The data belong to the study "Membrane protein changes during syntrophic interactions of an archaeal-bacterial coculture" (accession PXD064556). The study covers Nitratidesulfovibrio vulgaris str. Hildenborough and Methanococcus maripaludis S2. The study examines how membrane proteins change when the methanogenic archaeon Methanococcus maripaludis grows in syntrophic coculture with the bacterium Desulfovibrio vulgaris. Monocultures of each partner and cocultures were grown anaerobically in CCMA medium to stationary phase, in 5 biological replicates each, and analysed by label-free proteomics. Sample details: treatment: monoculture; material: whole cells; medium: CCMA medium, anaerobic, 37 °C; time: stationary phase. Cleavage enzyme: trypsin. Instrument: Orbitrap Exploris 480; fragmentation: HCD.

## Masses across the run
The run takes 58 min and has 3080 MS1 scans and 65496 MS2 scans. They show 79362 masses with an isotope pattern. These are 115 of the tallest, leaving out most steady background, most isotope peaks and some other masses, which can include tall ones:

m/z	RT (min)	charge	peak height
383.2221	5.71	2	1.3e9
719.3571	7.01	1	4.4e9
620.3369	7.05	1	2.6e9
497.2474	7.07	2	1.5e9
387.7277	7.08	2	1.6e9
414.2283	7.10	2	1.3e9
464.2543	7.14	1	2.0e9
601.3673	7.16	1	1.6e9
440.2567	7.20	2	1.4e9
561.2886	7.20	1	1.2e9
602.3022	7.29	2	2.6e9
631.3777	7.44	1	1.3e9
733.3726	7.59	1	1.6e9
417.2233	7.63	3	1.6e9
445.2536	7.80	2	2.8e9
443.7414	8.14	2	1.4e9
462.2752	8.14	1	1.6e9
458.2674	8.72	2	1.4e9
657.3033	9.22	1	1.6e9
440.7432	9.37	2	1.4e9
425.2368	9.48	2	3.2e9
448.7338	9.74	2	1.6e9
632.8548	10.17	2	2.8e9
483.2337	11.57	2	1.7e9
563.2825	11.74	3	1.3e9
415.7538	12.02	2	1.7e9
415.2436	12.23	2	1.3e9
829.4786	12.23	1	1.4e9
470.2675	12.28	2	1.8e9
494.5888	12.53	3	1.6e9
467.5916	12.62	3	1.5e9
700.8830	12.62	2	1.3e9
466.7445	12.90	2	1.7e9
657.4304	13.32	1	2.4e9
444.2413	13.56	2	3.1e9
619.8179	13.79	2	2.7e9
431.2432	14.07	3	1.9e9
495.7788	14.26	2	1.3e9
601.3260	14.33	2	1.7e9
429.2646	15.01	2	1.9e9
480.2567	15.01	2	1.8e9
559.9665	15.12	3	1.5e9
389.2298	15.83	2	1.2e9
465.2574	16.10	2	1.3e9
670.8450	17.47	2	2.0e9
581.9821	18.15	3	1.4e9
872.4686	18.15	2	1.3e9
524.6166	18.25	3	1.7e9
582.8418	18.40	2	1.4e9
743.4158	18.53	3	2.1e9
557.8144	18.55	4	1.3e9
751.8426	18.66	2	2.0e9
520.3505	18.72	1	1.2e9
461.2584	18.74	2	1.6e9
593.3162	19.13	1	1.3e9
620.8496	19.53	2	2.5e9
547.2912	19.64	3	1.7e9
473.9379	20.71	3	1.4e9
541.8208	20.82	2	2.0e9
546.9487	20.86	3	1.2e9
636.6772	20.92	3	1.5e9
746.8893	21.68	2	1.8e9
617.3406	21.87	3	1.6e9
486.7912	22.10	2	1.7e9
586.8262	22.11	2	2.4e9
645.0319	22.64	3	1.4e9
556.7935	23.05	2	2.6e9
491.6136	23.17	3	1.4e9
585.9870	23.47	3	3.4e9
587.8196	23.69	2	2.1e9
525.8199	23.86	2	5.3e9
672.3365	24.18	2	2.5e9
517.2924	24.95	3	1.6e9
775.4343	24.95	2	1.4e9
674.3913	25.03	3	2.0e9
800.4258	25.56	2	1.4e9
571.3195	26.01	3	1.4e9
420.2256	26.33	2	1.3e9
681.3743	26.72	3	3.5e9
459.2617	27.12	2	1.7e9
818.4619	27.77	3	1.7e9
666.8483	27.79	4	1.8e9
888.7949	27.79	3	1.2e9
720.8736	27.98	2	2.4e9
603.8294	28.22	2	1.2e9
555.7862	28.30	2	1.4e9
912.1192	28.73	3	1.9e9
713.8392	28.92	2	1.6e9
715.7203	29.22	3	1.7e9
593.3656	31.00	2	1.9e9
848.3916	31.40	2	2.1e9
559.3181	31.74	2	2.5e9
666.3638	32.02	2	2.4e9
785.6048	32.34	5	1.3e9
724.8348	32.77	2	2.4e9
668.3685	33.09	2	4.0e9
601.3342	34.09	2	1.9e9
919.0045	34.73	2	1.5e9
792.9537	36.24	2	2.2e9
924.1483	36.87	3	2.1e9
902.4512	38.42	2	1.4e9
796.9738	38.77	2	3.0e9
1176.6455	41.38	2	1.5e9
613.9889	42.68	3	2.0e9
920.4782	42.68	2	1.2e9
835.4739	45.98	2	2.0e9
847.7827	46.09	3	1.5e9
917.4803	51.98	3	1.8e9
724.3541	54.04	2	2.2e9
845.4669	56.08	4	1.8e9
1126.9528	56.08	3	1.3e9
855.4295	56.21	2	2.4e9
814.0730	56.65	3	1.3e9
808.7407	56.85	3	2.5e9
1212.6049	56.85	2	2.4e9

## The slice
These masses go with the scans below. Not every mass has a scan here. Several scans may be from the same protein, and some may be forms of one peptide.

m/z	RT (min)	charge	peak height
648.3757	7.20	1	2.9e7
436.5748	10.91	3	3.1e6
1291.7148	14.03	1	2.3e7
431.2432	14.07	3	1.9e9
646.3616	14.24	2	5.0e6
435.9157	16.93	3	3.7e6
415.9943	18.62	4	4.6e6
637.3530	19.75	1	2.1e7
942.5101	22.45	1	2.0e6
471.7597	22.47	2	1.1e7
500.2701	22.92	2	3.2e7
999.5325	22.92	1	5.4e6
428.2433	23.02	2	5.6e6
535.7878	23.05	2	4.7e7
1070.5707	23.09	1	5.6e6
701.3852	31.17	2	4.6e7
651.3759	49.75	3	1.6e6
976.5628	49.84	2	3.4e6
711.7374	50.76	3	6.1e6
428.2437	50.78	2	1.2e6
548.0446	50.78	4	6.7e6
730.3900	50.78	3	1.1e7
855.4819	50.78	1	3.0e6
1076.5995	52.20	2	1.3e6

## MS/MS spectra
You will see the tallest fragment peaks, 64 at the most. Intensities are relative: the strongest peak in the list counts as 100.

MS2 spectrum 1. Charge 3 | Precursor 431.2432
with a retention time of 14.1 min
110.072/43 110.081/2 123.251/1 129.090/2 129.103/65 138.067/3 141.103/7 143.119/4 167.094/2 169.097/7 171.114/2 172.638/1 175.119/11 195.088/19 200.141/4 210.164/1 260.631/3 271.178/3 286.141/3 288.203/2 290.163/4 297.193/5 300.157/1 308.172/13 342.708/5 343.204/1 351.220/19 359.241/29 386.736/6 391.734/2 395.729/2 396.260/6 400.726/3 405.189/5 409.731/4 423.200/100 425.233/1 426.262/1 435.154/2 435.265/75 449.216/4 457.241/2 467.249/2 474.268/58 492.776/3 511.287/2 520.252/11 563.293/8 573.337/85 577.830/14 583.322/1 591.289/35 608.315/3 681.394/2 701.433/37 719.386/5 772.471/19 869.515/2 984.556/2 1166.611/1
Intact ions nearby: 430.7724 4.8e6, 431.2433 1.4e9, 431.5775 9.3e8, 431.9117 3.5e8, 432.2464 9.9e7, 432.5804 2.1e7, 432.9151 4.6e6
Explained peaks:
* 175.119 = y1
* 288.203 = y2
* 359.241 = y3
* 474.268 = y4
* 573.337 = y5
* 701.433 = y6
* 351.220 = y6 2+
* 772.471 = y7
* 386.736 = y7 2+
* 869.515 = y8
* 435.265 = y8 2+
* 984.556 = y9
* 492.776 = y9 2+
* 577.830 = y11 2+
* 195.088 = b2
* 308.172 = b3
* 423.200 = b4
* 520.252 = b5
* 260.631 = b5 2+
* 591.289 = b6
* 719.386 = b7
* 409.731 = b8 2+
* 467.249 = b9 2+
* 271.178 = y2-NH3
* 457.241 = y4-NH3
* 342.708 = y6-NH3 2+
* 426.262 = y8-H2O 2+
* 290.163 = b3-H2O
* 405.189 = b4-H2O
* 400.726 = b8-H2O 2+
* 167.094 = a2
* 563.293 = a6
* 141.103 = int PA-CO
* 143.119 = int GI-CO
* 169.097 = int PA
* 171.114 = int GI
* 200.141 = int AK
* 286.141 = int GID
* 297.193 = int PAK
* 300.157 = int DAI
* 396.260 = int PAKV
* 511.287 = int PAKVD
* 110.072 = immonium H
Interpretation: HGIDPAKVDAIR
How sure: firm
Protein: 5,10-methylenetetrahydromethanopterin reductase (mer, Q6M159)

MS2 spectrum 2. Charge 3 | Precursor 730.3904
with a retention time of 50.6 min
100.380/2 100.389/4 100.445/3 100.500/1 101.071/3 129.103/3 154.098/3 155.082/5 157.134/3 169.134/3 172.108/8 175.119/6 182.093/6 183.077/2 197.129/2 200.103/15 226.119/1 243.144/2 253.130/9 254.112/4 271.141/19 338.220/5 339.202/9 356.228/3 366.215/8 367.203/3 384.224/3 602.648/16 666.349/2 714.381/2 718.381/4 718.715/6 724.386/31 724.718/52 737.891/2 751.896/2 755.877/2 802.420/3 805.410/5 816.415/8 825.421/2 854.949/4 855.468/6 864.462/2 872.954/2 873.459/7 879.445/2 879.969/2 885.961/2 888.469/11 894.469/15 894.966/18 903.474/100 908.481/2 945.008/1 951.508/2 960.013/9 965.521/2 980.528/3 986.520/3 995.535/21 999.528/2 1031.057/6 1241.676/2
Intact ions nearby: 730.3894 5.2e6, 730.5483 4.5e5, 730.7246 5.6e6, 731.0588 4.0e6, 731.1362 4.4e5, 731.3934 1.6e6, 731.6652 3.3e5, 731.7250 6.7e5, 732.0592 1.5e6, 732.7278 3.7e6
Explained peaks: no ion series assigned
Interpretation: no peptide assigned

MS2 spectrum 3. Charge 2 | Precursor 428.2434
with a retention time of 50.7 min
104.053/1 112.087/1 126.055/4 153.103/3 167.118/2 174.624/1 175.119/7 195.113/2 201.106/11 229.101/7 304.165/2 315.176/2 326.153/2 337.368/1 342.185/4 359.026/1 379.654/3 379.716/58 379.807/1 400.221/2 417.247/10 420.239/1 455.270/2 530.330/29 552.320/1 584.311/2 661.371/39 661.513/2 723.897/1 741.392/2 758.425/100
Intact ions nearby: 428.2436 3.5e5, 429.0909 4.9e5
Explained peaks:
* 175.119 = y1
* 304.165 = y2
* 417.247 = y3
* 530.330 = y4
* 661.371 = y5
* 758.425 = y6
* 379.716 = y6 2+
* 195.113 = b2
* 326.153 = b3
* 552.320 = b5
* 400.221 = y3-NH3
* 741.392 = y6-NH3
* 167.118 = a2
* 201.106 = int PM-CO
* 229.101 = int PM
* 342.185 = int PMI
* 455.270 = int PMIL
* 584.311 = int PMILE
* 104.053 = immonium M
* 112.087 = immonium R-NH3
Interpretation: PPMILER
How sure: firm
Protein: 5,10-methylenetetrahydromethanopterin reductase (mer, Q6M159)

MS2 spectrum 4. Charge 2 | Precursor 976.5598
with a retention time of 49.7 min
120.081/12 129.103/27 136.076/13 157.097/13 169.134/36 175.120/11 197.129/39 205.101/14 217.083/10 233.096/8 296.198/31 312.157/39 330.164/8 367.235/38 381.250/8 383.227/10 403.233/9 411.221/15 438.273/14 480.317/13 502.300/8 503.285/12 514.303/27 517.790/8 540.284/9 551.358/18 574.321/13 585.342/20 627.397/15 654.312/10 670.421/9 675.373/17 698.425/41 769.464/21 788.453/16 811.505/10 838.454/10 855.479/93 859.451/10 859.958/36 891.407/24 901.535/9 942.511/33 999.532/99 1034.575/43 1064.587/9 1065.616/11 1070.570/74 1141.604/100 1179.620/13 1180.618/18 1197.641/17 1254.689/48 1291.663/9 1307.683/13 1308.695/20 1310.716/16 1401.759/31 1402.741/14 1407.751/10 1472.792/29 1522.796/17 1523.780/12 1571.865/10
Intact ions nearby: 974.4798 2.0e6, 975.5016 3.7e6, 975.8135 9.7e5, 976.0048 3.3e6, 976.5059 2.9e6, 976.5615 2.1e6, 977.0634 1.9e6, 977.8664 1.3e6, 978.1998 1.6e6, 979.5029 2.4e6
Explained peaks:
* 175.120 = y1
* 855.479 = y7
* 942.511 = y8
* 999.532 = y9
* 1070.570 = y10
* 1141.604 = y11
* 1254.689 = y12
* 1401.759 = y13
* 1472.792 = y14
* 1571.865 = y15
* 381.250 = b4
* 480.317 = b5
* 551.358 = b6
* 698.425 = b7
* 811.505 = b8
* 838.454 = y7-NH3
* 169.134 = int PV-CO
* 197.129 = int PV
* 296.198 = int PVV
* 367.235 = int PVVA
* 403.233 = int AFIA
* 514.303 = int PVVAF
* 120.081 = immonium F
Interpretation: AIPVVAFIAAGSPPMILER
How sure: firm
Protein: 5,10-methylenetetrahydromethanopterin reductase (mer, Q6M159)

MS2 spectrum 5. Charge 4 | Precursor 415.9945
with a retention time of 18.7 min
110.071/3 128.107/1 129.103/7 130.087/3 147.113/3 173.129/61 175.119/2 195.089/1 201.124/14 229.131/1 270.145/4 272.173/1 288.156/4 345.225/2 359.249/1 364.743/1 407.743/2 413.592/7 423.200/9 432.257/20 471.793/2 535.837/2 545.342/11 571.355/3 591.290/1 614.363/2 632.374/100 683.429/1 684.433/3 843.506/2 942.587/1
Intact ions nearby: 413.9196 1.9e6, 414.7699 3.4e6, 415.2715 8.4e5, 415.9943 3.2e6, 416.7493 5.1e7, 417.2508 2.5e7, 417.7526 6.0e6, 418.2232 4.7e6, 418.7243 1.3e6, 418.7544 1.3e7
Compared with scan 1, the neutral mass is about 369.24 Da heavier. Shared peaks include that scan's b2, b4 and b6. Moved by the same mass, divided by the ion's charge: scan 1's y4 to 843.506 (y8 here), y6 2+ to 535.837 (y10 2+ here), y7 2+ to 571.355 (y11 2+ here).
Explained peaks:
* 147.113 = y1
* 364.743 = y7 2+
* 843.506 = y8
* 471.793 = y9 2+
* 535.837 = y10 2+
* 571.355 = y11 2+
* 413.592 = y12 3+
* 195.089 = b2
* 423.200 = b4
* 591.290 = b6
* 129.103 = y1-H2O
* 130.087 = y1-NH3
* 110.071 = immonium H
Interpretation: HGIDPAKVDAIRAGLK
How sure: good
Protein: 5,10-methylenetetrahydromethanopterin reductase (mer, Q6M159)

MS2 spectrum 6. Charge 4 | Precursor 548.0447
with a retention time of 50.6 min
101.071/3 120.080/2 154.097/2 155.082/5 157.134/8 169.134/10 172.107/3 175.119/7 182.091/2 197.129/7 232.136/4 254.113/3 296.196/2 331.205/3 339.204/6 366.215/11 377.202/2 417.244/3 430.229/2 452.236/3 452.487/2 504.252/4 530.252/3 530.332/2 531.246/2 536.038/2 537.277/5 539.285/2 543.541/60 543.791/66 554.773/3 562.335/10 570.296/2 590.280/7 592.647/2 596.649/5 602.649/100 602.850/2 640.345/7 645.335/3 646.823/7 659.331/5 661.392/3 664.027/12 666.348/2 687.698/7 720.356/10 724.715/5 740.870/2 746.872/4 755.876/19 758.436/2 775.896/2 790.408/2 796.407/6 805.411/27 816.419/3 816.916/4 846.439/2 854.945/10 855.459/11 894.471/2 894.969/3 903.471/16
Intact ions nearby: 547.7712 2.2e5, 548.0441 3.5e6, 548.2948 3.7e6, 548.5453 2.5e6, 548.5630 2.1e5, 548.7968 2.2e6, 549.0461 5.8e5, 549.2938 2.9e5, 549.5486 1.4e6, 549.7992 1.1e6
Explained peaks: no ion series assigned
Interpretation: no confident match

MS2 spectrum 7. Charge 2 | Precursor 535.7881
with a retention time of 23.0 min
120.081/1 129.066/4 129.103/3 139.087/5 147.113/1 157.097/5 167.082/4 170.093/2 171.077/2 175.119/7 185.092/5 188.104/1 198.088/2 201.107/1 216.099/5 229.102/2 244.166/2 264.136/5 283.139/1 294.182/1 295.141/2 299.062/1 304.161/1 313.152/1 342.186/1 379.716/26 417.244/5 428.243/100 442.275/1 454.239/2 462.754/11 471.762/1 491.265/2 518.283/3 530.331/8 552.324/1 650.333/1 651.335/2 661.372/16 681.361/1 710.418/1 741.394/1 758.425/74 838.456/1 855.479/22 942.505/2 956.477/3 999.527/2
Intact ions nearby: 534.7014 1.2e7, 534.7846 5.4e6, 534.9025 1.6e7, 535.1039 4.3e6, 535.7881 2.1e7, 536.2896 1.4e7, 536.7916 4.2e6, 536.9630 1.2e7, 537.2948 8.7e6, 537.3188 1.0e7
Against scan 3, this peptide measures about 215.09 Da heavier. The peaks in common include scan 3's y1, y2, y3, y4, y5, y6 and y6 2+.
Explained peaks:
* 175.119 = y1
* 304.161 = y2
* 417.244 = y3
* 530.331 = y4
* 661.372 = y5
* 758.425 = y6
* 379.716 = y6 2+
* 855.479 = y7
* 428.243 = y7 2+
* 942.505 = y8
* 471.762 = y8 2+
* 999.527 = y9
* 129.066 = b2
* 216.099 = b3
* 313.152 = b4
* 741.394 = y6-NH3
* 838.456 = y7-NH3
* 462.754 = y8-H2O 2+
* 491.265 = y9-H2O 2+
* 198.088 = b3-H2O
* 295.141 = b4-H2O
* 188.104 = a3
* 157.097 = int SP-CO
* 167.082 = int SP-H2O
* 185.092 = int SP
* 201.107 = int PM-CO
* 229.102 = int PM
* 342.186 = int PMI
* 552.324 = int PPMIL
* 681.361 = int PPMILE
Interpretation: AGSPPMILER
How sure: firm
Protein: 5,10-methylenetetrahydromethanopterin reductase (mer, Q6M159)

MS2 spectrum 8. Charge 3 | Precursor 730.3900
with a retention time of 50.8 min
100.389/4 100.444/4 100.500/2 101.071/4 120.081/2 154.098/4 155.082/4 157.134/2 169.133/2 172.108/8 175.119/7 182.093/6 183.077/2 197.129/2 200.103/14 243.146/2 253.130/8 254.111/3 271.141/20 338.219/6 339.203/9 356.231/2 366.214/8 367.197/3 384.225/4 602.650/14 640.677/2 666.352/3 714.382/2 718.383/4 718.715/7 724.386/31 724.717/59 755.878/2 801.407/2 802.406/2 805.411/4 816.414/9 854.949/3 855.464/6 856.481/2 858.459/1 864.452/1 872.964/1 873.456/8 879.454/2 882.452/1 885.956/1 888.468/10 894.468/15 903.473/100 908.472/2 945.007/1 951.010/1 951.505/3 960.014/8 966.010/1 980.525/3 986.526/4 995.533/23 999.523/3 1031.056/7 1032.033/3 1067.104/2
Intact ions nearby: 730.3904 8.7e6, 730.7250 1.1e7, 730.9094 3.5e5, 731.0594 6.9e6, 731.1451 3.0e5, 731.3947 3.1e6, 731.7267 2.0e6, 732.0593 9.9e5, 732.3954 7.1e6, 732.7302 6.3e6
Explained peaks: no ion series assigned
Interpretation: no confident match

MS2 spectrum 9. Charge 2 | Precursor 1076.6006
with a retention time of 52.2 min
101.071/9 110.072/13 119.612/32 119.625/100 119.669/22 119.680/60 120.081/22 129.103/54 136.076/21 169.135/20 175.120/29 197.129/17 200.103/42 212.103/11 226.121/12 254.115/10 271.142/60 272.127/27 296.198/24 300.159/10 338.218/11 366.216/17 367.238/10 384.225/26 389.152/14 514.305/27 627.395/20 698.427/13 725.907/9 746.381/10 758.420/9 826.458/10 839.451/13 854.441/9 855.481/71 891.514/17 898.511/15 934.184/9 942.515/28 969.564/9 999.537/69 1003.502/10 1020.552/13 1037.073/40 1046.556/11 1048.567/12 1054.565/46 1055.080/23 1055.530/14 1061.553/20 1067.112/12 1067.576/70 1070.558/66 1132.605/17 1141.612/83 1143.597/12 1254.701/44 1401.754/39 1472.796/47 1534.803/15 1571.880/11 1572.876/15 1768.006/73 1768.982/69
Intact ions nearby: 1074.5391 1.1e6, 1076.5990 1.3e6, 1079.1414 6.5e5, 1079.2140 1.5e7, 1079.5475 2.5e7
Explained peaks: no ion series assigned
Interpretation: no confident match

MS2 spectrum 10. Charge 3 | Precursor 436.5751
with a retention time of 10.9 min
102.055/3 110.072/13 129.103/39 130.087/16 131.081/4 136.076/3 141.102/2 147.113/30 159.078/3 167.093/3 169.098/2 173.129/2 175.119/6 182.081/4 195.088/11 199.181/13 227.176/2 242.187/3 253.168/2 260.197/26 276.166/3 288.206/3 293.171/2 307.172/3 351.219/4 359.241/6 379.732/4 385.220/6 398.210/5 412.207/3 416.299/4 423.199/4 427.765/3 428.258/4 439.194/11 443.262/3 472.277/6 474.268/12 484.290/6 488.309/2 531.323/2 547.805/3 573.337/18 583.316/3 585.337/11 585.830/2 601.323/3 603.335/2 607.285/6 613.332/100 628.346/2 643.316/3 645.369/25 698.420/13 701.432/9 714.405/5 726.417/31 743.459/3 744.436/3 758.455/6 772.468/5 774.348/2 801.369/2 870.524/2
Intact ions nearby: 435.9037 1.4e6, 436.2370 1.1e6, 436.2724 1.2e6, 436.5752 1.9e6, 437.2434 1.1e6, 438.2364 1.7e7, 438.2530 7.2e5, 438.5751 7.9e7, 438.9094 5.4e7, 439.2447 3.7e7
Against scan 1, the neutral mass is about 16.00 Da heavier. The peaks in common include that scan's y1, y2, y3, y4, y5, y6, y6 2+ and y7. Shifted by that mass, divided by the ion's charge: that scan's b6 to 607.285, y8 2+ to 443.262, y11 2+ to 585.830.
Explained peaks:
* 175.119 = y1
* 288.206 = y2
* 359.241 = y3
* 474.268 = y4
* 573.337 = y5
* 701.432 = y6
* 351.219 = y6 2+
* 772.468 = y7
* 443.262 = y8 2+
* 585.830 = y11 2+
* 195.088 = b2
* 423.199 = b4
* 607.285 = b6
* 167.093 = a2
* 110.072 = immonium H
Interpretation: HGIDP(ox)AKVDAIR
How sure: fair
Protein: 5,10-methylenetetrahydromethanopterin reductase (mer, Q6M159), if the peptide is right

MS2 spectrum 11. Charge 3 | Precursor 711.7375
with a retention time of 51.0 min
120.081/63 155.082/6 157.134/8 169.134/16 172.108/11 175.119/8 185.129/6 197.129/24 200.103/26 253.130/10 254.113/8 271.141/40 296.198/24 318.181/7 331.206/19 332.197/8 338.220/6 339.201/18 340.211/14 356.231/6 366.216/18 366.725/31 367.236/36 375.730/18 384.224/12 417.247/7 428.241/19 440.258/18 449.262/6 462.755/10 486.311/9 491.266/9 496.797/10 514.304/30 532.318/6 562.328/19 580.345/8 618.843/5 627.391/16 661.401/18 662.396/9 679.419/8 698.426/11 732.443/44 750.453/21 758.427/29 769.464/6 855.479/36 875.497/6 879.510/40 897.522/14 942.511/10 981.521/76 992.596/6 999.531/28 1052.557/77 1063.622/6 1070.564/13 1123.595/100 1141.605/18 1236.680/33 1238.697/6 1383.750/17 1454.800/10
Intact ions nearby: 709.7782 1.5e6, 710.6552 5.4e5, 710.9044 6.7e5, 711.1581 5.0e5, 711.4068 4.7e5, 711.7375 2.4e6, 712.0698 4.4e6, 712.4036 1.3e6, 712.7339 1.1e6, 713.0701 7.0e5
Explained peaks: no ion series assigned
Interpretation: unassigned

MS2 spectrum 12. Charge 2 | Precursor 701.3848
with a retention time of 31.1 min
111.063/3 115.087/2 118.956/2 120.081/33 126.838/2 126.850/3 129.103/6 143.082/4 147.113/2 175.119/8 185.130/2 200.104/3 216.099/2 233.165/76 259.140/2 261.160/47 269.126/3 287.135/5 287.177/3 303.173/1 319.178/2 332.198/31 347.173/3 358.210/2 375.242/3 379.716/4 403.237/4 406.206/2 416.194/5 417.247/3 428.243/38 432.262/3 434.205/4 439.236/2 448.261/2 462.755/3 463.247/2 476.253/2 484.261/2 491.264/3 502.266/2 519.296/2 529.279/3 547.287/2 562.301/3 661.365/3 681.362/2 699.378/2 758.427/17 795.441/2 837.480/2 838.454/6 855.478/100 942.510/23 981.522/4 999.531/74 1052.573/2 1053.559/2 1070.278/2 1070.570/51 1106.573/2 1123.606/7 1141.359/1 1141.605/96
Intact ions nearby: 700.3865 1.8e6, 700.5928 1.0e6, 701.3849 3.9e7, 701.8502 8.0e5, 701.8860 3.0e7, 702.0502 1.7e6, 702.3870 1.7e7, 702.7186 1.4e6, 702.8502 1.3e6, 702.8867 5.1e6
Relative to scan 7, this peptide measures about 331.19 Da heavier. Recurring here: scan 7's y1, y3, y6, y6 2+, y7, y7 2+, y8 and y9. Moved by the same mass: scan 7's b3 to 547.287 (b6 here).
Explained peaks:
* 175.119 = y1
* 417.247 = y3
* 758.427 = y6
* 379.716 = y6 2+
* 855.478 = y7
* 428.243 = y7 2+
* 942.510 = y8
* 999.531 = y9
* 1070.570 = y10
* 1141.605 = y11
* 261.160 = b2
* 332.198 = b3
* 403.237 = b4
* 547.287 = b6
* 287.135 = y2-NH3
* 838.454 = y7-NH3
* 462.755 = y8-H2O 2+
* 463.247 = y8-NH3 2+
* 981.522 = y9-H2O
* 491.264 = y9-H2O 2+
* 562.301 = y11-H2O 2+
* 529.279 = b6-H2O
* 233.165 = a2
* 375.242 = a4
* 519.296 = a6
* 115.087 = int AA-CO
* 143.082 = int AA
* 185.130 = int IA
* 200.104 = int AAG
* 216.099 = int AGS
* 439.236 = int PPMI
* 681.362 = int PPMILE
* 120.081 = immonium F
Interpretation: FIAAGSPPMILER
How sure: firm
Protein: 5,10-methylenetetrahydromethanopterin reductase (mer, Q6M159)

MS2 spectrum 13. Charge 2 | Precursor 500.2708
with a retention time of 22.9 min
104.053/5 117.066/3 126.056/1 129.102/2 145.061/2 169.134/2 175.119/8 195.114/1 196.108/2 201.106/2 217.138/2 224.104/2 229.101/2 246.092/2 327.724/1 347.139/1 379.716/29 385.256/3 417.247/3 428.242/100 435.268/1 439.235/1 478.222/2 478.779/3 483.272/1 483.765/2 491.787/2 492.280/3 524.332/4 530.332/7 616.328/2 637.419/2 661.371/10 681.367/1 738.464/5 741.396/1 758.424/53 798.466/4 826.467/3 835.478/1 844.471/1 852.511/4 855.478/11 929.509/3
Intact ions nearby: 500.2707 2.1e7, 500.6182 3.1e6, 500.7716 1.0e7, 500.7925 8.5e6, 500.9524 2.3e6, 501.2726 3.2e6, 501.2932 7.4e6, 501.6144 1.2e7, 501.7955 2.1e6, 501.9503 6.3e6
Relative to scan 7, the neutral mass is about 71.03 Da lighter. Recurring here: scan 7's y1, y3, y4, y5, y6, y6 2+, y7 and y7 2+. Shifted by that mass: that scan's b3 to 145.061 (b2 here).
Explained peaks:
* 175.119 = y1
* 417.247 = y3
* 530.332 = y4
* 661.371 = y5
* 758.424 = y6
* 379.716 = y6 2+
* 855.478 = y7
* 428.242 = y7 2+
* 145.061 = b2
* 741.396 = y6-NH3
* 224.104 = b3-H2O
* 117.066 = a2
* 195.114 = int PP
* 201.106 = int PM-CO
* 229.101 = int PM
* 439.235 = int PPMI
* 681.367 = int PPMILE
* 104.053 = immonium M
Interpretation: GSPPMILER
How sure: firm
Protein: 5,10-methylenetetrahydromethanopterin reductase (mer, Q6M159)

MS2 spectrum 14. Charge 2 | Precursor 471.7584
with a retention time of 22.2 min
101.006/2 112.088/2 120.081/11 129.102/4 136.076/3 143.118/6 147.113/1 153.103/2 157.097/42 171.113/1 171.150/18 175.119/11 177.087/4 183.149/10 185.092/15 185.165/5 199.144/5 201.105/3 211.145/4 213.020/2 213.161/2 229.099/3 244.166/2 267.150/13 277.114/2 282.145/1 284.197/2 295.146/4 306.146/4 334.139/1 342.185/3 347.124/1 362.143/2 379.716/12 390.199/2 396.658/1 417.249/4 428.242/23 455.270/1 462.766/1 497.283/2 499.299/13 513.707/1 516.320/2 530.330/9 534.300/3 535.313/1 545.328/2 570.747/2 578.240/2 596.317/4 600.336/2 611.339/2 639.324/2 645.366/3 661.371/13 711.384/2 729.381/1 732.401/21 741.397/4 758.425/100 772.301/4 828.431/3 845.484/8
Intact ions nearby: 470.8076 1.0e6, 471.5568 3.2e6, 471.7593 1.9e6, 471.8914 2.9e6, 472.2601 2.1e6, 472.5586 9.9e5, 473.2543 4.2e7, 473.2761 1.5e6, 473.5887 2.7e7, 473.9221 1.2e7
Relative to scan 13, this peptide measures about 57.02 Da lighter. Recurring here: scan 13's y1, y3, y4, y5, y6, y6 2+ and y7 2+.
Explained peaks:
* 175.119 = y1
* 417.249 = y3
* 530.330 = y4
* 661.371 = y5
* 758.425 = y6
* 379.716 = y6 2+
* 428.242 = y7 2+
* 185.092 = b2
* 282.145 = b3
* 741.397 = y6-NH3
* 157.097 = a2
* 342.185 = int PMI
* 455.270 = int PMIL
* 112.088 = immonium R-NH3
Interpretation: SPPMILER
How sure: firm
Protein: 5,10-methylenetetrahydromethanopterin reductase (mer, Q6M159)

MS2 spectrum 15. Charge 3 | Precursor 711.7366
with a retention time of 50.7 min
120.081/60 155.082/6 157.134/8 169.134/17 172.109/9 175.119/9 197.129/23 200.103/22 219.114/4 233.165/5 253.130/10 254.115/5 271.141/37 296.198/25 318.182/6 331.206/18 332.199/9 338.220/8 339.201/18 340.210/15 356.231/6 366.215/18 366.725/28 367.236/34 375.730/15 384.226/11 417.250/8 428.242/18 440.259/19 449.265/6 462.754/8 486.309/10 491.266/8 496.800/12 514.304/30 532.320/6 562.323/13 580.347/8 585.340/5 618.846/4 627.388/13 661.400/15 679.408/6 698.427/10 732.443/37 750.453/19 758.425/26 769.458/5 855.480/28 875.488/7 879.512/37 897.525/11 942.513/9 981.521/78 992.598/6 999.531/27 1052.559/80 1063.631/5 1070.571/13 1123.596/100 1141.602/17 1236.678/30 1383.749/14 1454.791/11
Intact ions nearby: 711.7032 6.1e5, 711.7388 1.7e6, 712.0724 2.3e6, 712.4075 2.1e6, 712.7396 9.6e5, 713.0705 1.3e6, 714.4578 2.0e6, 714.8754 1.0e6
Explained peaks: no ion series assigned
Interpretation: none found

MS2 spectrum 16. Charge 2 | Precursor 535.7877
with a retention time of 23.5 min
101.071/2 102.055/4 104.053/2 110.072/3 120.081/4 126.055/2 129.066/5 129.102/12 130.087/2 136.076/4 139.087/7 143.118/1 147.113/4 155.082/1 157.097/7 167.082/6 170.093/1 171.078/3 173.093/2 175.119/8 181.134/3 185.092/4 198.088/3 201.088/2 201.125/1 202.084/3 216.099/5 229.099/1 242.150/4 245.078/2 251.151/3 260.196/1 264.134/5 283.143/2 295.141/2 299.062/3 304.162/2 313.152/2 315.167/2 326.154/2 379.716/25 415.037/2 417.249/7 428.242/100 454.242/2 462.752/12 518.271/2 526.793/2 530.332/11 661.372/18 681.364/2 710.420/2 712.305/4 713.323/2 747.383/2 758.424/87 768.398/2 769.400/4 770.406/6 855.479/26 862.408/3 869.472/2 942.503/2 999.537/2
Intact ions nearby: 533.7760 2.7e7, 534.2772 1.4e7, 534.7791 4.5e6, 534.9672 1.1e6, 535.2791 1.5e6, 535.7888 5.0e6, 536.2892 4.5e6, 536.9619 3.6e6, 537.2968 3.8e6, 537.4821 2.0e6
Same precursor as scan 7. The peaks in common include that scan's y4, y5, y6, y6 2+, y7, y7 2+, y8 and y9.
Explained peaks:
* 175.119 = y1
* 304.162 = y2
* 417.249 = y3
* 530.332 = y4
* 661.372 = y5
* 758.424 = y6
* 379.716 = y6 2+
* 855.479 = y7
* 428.242 = y7 2+
* 942.503 = y8
* 999.537 = y9
* 129.066 = b2
* 216.099 = b3
* 313.152 = b4
* 462.752 = y8-H2O 2+
* 198.088 = b3-H2O
* 295.141 = b4-H2O
* 101.071 = a2
* 157.097 = int SP-CO
* 167.082 = int SP-H2O
* 185.092 = int SP
* 229.099 = int PM
* 326.154 = int PPM
* 681.364 = int PPMILE
* 102.055 = immonium E
* 104.053 = immonium M
Interpretation: AGSPPMILER
How sure: firm
Protein: 5,10-methylenetetrahydromethanopterin reductase (mer, Q6M159)

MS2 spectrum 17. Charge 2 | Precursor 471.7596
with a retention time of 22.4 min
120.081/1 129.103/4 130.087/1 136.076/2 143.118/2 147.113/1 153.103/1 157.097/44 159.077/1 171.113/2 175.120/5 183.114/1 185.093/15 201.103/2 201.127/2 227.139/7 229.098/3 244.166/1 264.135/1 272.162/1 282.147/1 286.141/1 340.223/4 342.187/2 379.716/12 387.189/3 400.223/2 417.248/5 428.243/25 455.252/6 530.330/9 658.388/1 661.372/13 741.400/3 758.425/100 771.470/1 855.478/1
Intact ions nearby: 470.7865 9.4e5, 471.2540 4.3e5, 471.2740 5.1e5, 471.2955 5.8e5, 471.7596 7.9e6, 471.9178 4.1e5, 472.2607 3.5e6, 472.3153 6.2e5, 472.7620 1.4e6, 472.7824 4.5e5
The same precursor as scan 14 and at about the same time. Recurring here: scan 14's b3, y1, y3, y4, y5, y6, y6 2+ and y7 2+.
Explained peaks:
* 175.120 = y1
* 417.248 = y3
* 530.330 = y4
* 661.372 = y5
* 758.425 = y6
* 379.716 = y6 2+
* 855.478 = y7
* 428.243 = y7 2+
* 185.093 = b2
* 282.147 = b3
* 400.223 = y3-NH3
* 741.400 = y6-NH3
* 264.135 = b3-H2O
* 157.097 = a2
* 342.187 = int PMI
Interpretation: SPPMILER
How sure: firm
Protein: 5,10-methylenetetrahydromethanopterin reductase (mer, Q6M159)

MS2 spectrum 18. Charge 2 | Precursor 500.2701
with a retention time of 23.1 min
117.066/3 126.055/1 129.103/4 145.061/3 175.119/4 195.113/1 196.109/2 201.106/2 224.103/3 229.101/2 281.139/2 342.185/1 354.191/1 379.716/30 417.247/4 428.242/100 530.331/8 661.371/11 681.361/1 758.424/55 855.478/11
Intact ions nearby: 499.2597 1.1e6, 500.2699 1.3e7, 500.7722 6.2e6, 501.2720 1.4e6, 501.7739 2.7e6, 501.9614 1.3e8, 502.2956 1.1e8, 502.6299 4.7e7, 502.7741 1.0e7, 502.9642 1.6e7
Same precursor as scan 13 and at about the same time. The peaks in common include scan 13's y1, y3, y4, y5, y6, y6 2+, y7 and y7 2+.
Explained peaks:
* 175.119 = y1
* 417.247 = y3
* 530.331 = y4
* 661.371 = y5
* 758.424 = y6
* 379.716 = y6 2+
* 855.478 = y7
* 428.242 = y7 2+
* 145.061 = b2
* 224.103 = b3-H2O
* 117.066 = a2
* 195.113 = int PP
* 201.106 = int PM-CO
* 229.101 = int PM
* 342.185 = int PMI
* 681.361 = int PPMILE
Interpretation: GSPPMILER
How sure: firm
Protein: 5,10-methylenetetrahydromethanopterin reductase (mer, Q6M159)

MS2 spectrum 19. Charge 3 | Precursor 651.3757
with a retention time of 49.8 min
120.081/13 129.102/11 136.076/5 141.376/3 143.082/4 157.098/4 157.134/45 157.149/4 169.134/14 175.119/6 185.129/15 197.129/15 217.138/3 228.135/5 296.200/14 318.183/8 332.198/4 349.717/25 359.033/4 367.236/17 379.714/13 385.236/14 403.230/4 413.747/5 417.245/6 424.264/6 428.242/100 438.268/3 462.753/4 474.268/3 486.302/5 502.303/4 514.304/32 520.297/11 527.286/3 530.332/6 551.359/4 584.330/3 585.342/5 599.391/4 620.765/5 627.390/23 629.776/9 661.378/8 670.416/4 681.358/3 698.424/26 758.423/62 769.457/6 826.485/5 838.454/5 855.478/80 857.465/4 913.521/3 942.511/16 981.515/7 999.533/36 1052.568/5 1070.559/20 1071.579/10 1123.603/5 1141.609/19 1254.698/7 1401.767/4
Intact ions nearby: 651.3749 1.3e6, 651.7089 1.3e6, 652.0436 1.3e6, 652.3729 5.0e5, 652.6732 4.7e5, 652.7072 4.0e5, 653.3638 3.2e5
Same neutral mass as scan 4, at another charge and at about the same time. Shared peaks include scan 4's y1, y7, y8, y9, y10, y11, y12 and y13.
Explained peaks:
* 175.119 = y1
* 417.245 = y3
* 530.332 = y4
* 661.378 = y5
* 758.423 = y6
* 379.714 = y6 2+
* 855.478 = y7
* 428.242 = y7 2+
* 942.511 = y8
* 999.533 = y9
* 1070.559 = y10
* 1141.609 = y11
* 1254.698 = y12
* 1401.767 = y13
* 185.129 = b2
* 551.359 = b6
* 698.424 = b7
* 838.454 = y7-NH3
* 462.753 = y8-H2O 2+
* 981.515 = y9-H2O
* 1052.568 = y10-H2O
* 1123.603 = y11-H2O
* 157.134 = a2
* 143.082 = int AA
* 169.134 = int PV-CO
* 197.129 = int PV
* 296.200 = int PVV
* 318.183 = int VAF
* 332.198 = int AFI
* 367.236 = int PVVA
* 514.304 = int PVVAF
* 627.390 = int PVVAFI
* 120.081 = immonium F
Interpretation: AIPVVAFIAAGSPPMILER
How sure: firm
Protein: 5,10-methylenetetrahydromethanopterin reductase (mer, Q6M159)

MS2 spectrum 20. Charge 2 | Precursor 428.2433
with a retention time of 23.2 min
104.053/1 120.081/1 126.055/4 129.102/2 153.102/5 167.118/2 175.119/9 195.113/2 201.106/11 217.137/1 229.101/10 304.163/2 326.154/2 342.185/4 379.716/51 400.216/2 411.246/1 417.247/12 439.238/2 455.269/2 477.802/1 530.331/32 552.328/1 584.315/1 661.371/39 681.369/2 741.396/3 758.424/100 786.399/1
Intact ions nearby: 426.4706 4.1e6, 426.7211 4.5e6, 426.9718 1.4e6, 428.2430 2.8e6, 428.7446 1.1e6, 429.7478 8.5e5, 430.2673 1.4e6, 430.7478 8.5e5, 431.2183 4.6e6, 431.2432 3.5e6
The same precursor as scan 3, but 28 min earlier. The peaks in common include scan 3's b5, y1, y2, y3, y4, y5, y6 and y6 2+.
Explained peaks:
* 175.119 = y1
* 304.163 = y2
* 417.247 = y3
* 530.331 = y4
* 661.371 = y5
* 758.424 = y6
* 379.716 = y6 2+
* 195.113 = b2
* 326.154 = b3
* 439.238 = b4
* 552.328 = b5
* 681.369 = b6
* 400.216 = y3-NH3
* 741.396 = y6-NH3
* 167.118 = a2
* 411.246 = a4
* 201.106 = int PM-CO
* 229.101 = int PM
* 342.185 = int PMI
* 455.269 = int PMIL
* 584.315 = int PMILE
* 104.053 = immonium M
Interpretation: PPMILER
How sure: firm
Protein: 5,10-methylenetetrahydromethanopterin reductase (mer, Q6M159)

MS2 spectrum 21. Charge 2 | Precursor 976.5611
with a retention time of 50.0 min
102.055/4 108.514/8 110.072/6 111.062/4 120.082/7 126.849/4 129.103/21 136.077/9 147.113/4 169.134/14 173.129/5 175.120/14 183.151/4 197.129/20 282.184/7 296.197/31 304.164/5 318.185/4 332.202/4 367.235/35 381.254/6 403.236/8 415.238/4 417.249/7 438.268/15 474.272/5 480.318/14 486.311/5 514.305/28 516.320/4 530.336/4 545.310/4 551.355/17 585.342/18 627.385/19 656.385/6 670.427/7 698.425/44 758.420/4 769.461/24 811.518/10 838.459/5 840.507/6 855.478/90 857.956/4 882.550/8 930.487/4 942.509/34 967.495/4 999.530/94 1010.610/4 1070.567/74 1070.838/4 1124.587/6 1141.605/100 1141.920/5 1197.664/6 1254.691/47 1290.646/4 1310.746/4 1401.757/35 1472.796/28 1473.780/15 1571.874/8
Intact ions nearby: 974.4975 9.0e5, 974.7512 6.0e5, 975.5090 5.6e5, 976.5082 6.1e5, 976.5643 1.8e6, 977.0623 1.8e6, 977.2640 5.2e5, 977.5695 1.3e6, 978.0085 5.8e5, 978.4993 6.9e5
The same neutral mass as scan 19, in a different charge state and at about the same time. Recurring here: scan 19's y6, y7, y8, y9, y10, y11, y12 and y13.
Explained peaks:
* 175.120 = y1
* 304.164 = y2
* 417.249 = y3
* 530.336 = y4
* 758.420 = y6
* 855.478 = y7
* 942.509 = y8
* 999.530 = y9
* 1070.567 = y10
* 1141.605 = y11
* 1254.691 = y12
* 1401.757 = y13
* 1472.796 = y14
* 1571.874 = y15
* 282.184 = b3
* 381.254 = b4
* 480.318 = b5
* 551.355 = b6
* 698.425 = b7
* 811.518 = b8
* 882.550 = b9
* 1010.610 = b11
* 838.459 = y7-NH3
* 1124.587 = y11-NH3
* 670.427 = a7
* 169.134 = int PV-CO
* 197.129 = int PV
* 296.197 = int PVV
* 318.185 = int VAF
* 367.235 = int PVVA
* 403.236 = int AFIA
* 514.305 = int PVVAF
* 627.385 = int PVVAFI
* 102.055 = immonium E
* 120.082 = immonium F
Interpretation: AIPVVAFIAAGSPPMILER
How sure: firm
Protein: 5,10-methylenetetrahydromethanopterin reductase (mer, Q6M159)

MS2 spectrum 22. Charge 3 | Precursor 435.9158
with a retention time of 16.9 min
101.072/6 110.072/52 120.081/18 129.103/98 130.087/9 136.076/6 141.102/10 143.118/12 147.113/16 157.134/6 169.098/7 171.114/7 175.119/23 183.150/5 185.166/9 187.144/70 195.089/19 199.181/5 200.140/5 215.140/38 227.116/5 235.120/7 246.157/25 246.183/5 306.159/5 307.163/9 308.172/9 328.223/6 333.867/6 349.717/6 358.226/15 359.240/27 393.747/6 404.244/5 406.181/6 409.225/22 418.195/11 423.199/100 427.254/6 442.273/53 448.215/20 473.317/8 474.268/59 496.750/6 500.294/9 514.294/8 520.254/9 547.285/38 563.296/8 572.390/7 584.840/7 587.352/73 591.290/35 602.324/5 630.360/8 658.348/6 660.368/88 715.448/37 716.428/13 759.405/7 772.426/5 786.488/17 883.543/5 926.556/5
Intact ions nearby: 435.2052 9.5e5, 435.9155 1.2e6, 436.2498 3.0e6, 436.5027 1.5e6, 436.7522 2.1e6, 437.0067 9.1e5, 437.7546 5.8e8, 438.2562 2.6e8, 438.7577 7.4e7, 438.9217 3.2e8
Explained peaks: no ion series assigned
Interpretation: no peptide assigned

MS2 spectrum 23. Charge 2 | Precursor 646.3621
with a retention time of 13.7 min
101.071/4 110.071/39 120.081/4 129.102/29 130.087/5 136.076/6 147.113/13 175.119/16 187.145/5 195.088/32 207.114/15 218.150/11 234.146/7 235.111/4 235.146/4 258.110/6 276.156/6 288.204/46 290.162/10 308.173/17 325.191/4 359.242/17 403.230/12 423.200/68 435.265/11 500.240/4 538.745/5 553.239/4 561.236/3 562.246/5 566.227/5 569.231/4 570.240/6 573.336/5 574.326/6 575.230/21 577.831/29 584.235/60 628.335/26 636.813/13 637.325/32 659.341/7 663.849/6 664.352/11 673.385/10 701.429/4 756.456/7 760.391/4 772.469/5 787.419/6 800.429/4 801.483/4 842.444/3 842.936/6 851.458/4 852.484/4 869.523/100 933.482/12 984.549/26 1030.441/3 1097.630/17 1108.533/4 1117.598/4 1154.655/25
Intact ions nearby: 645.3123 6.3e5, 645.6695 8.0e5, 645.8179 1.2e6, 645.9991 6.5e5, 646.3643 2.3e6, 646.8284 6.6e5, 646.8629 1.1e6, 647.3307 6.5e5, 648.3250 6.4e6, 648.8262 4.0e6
Same neutral mass as scan 1, at another charge and at about the same time. Recurring here: that scan's y3, y5, y6, y7, y8, y8 2+, y9 and y11 2+.
Explained peaks:
* 175.119 = y1
* 288.204 = y2
* 359.242 = y3
* 573.336 = y5
* 701.429 = y6
* 772.469 = y7
* 869.523 = y8
* 435.265 = y8 2+
* 984.549 = y9
* 1097.630 = y10
* 1154.655 = y11
* 577.831 = y11 2+
* 195.088 = b2
* 308.173 = b3
* 423.200 = b4
* 933.482 = b9
* 1117.598 = b11
* 290.162 = b3-H2O
* 110.071 = immonium H
Interpretation: HGIDPAKVDAIR
How sure: firm
Protein: 5,10-methylenetetrahydromethanopterin reductase (mer, Q6M159)

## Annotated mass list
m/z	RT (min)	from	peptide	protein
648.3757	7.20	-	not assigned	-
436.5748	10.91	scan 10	HGIDP(ox)AKVDAIR (uncertain)	mer, if the peptide is right
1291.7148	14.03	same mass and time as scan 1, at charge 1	HGIDPAKVDAIR	mer
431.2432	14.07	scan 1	HGIDPAKVDAIR	mer
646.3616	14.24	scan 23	HGIDPAKVDAIR	mer
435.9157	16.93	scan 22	not assigned	-
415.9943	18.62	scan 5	HGIDPAKVDAIRAGLK	mer
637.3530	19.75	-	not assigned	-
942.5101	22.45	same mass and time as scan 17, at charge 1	SPPMILER	mer
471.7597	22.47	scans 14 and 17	SPPMILER	mer
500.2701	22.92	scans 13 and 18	GSPPMILER	mer
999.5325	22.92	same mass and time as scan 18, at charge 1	GSPPMILER	mer
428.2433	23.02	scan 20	PPMILER	mer
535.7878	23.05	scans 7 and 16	AGSPPMILER	mer
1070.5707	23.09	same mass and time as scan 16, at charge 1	AGSPPMILER	mer
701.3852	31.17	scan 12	FIAAGSPPMILER	mer
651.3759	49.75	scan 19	AIPVVAFIAAGSPPMILER	mer
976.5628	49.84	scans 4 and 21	AIPVVAFIAAGSPPMILER	mer
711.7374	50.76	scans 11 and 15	not assigned	-
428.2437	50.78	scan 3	PPMILER	mer
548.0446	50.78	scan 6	not assigned	-
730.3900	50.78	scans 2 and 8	not assigned	-
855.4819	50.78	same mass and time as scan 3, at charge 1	PPMILER	mer
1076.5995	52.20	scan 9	not assigned	-

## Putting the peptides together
- Scans 1, 3, 4, 5, 7, 12, 13, 14, 16, 17, 18, 19, 20, 21 and 23: 8 peptides of 5,10-methylenetetrahydromethanopterin reductase (mer, Q6M159). These scans cover residues 218-252 of its 320 residues. Scan 10 may belong here too.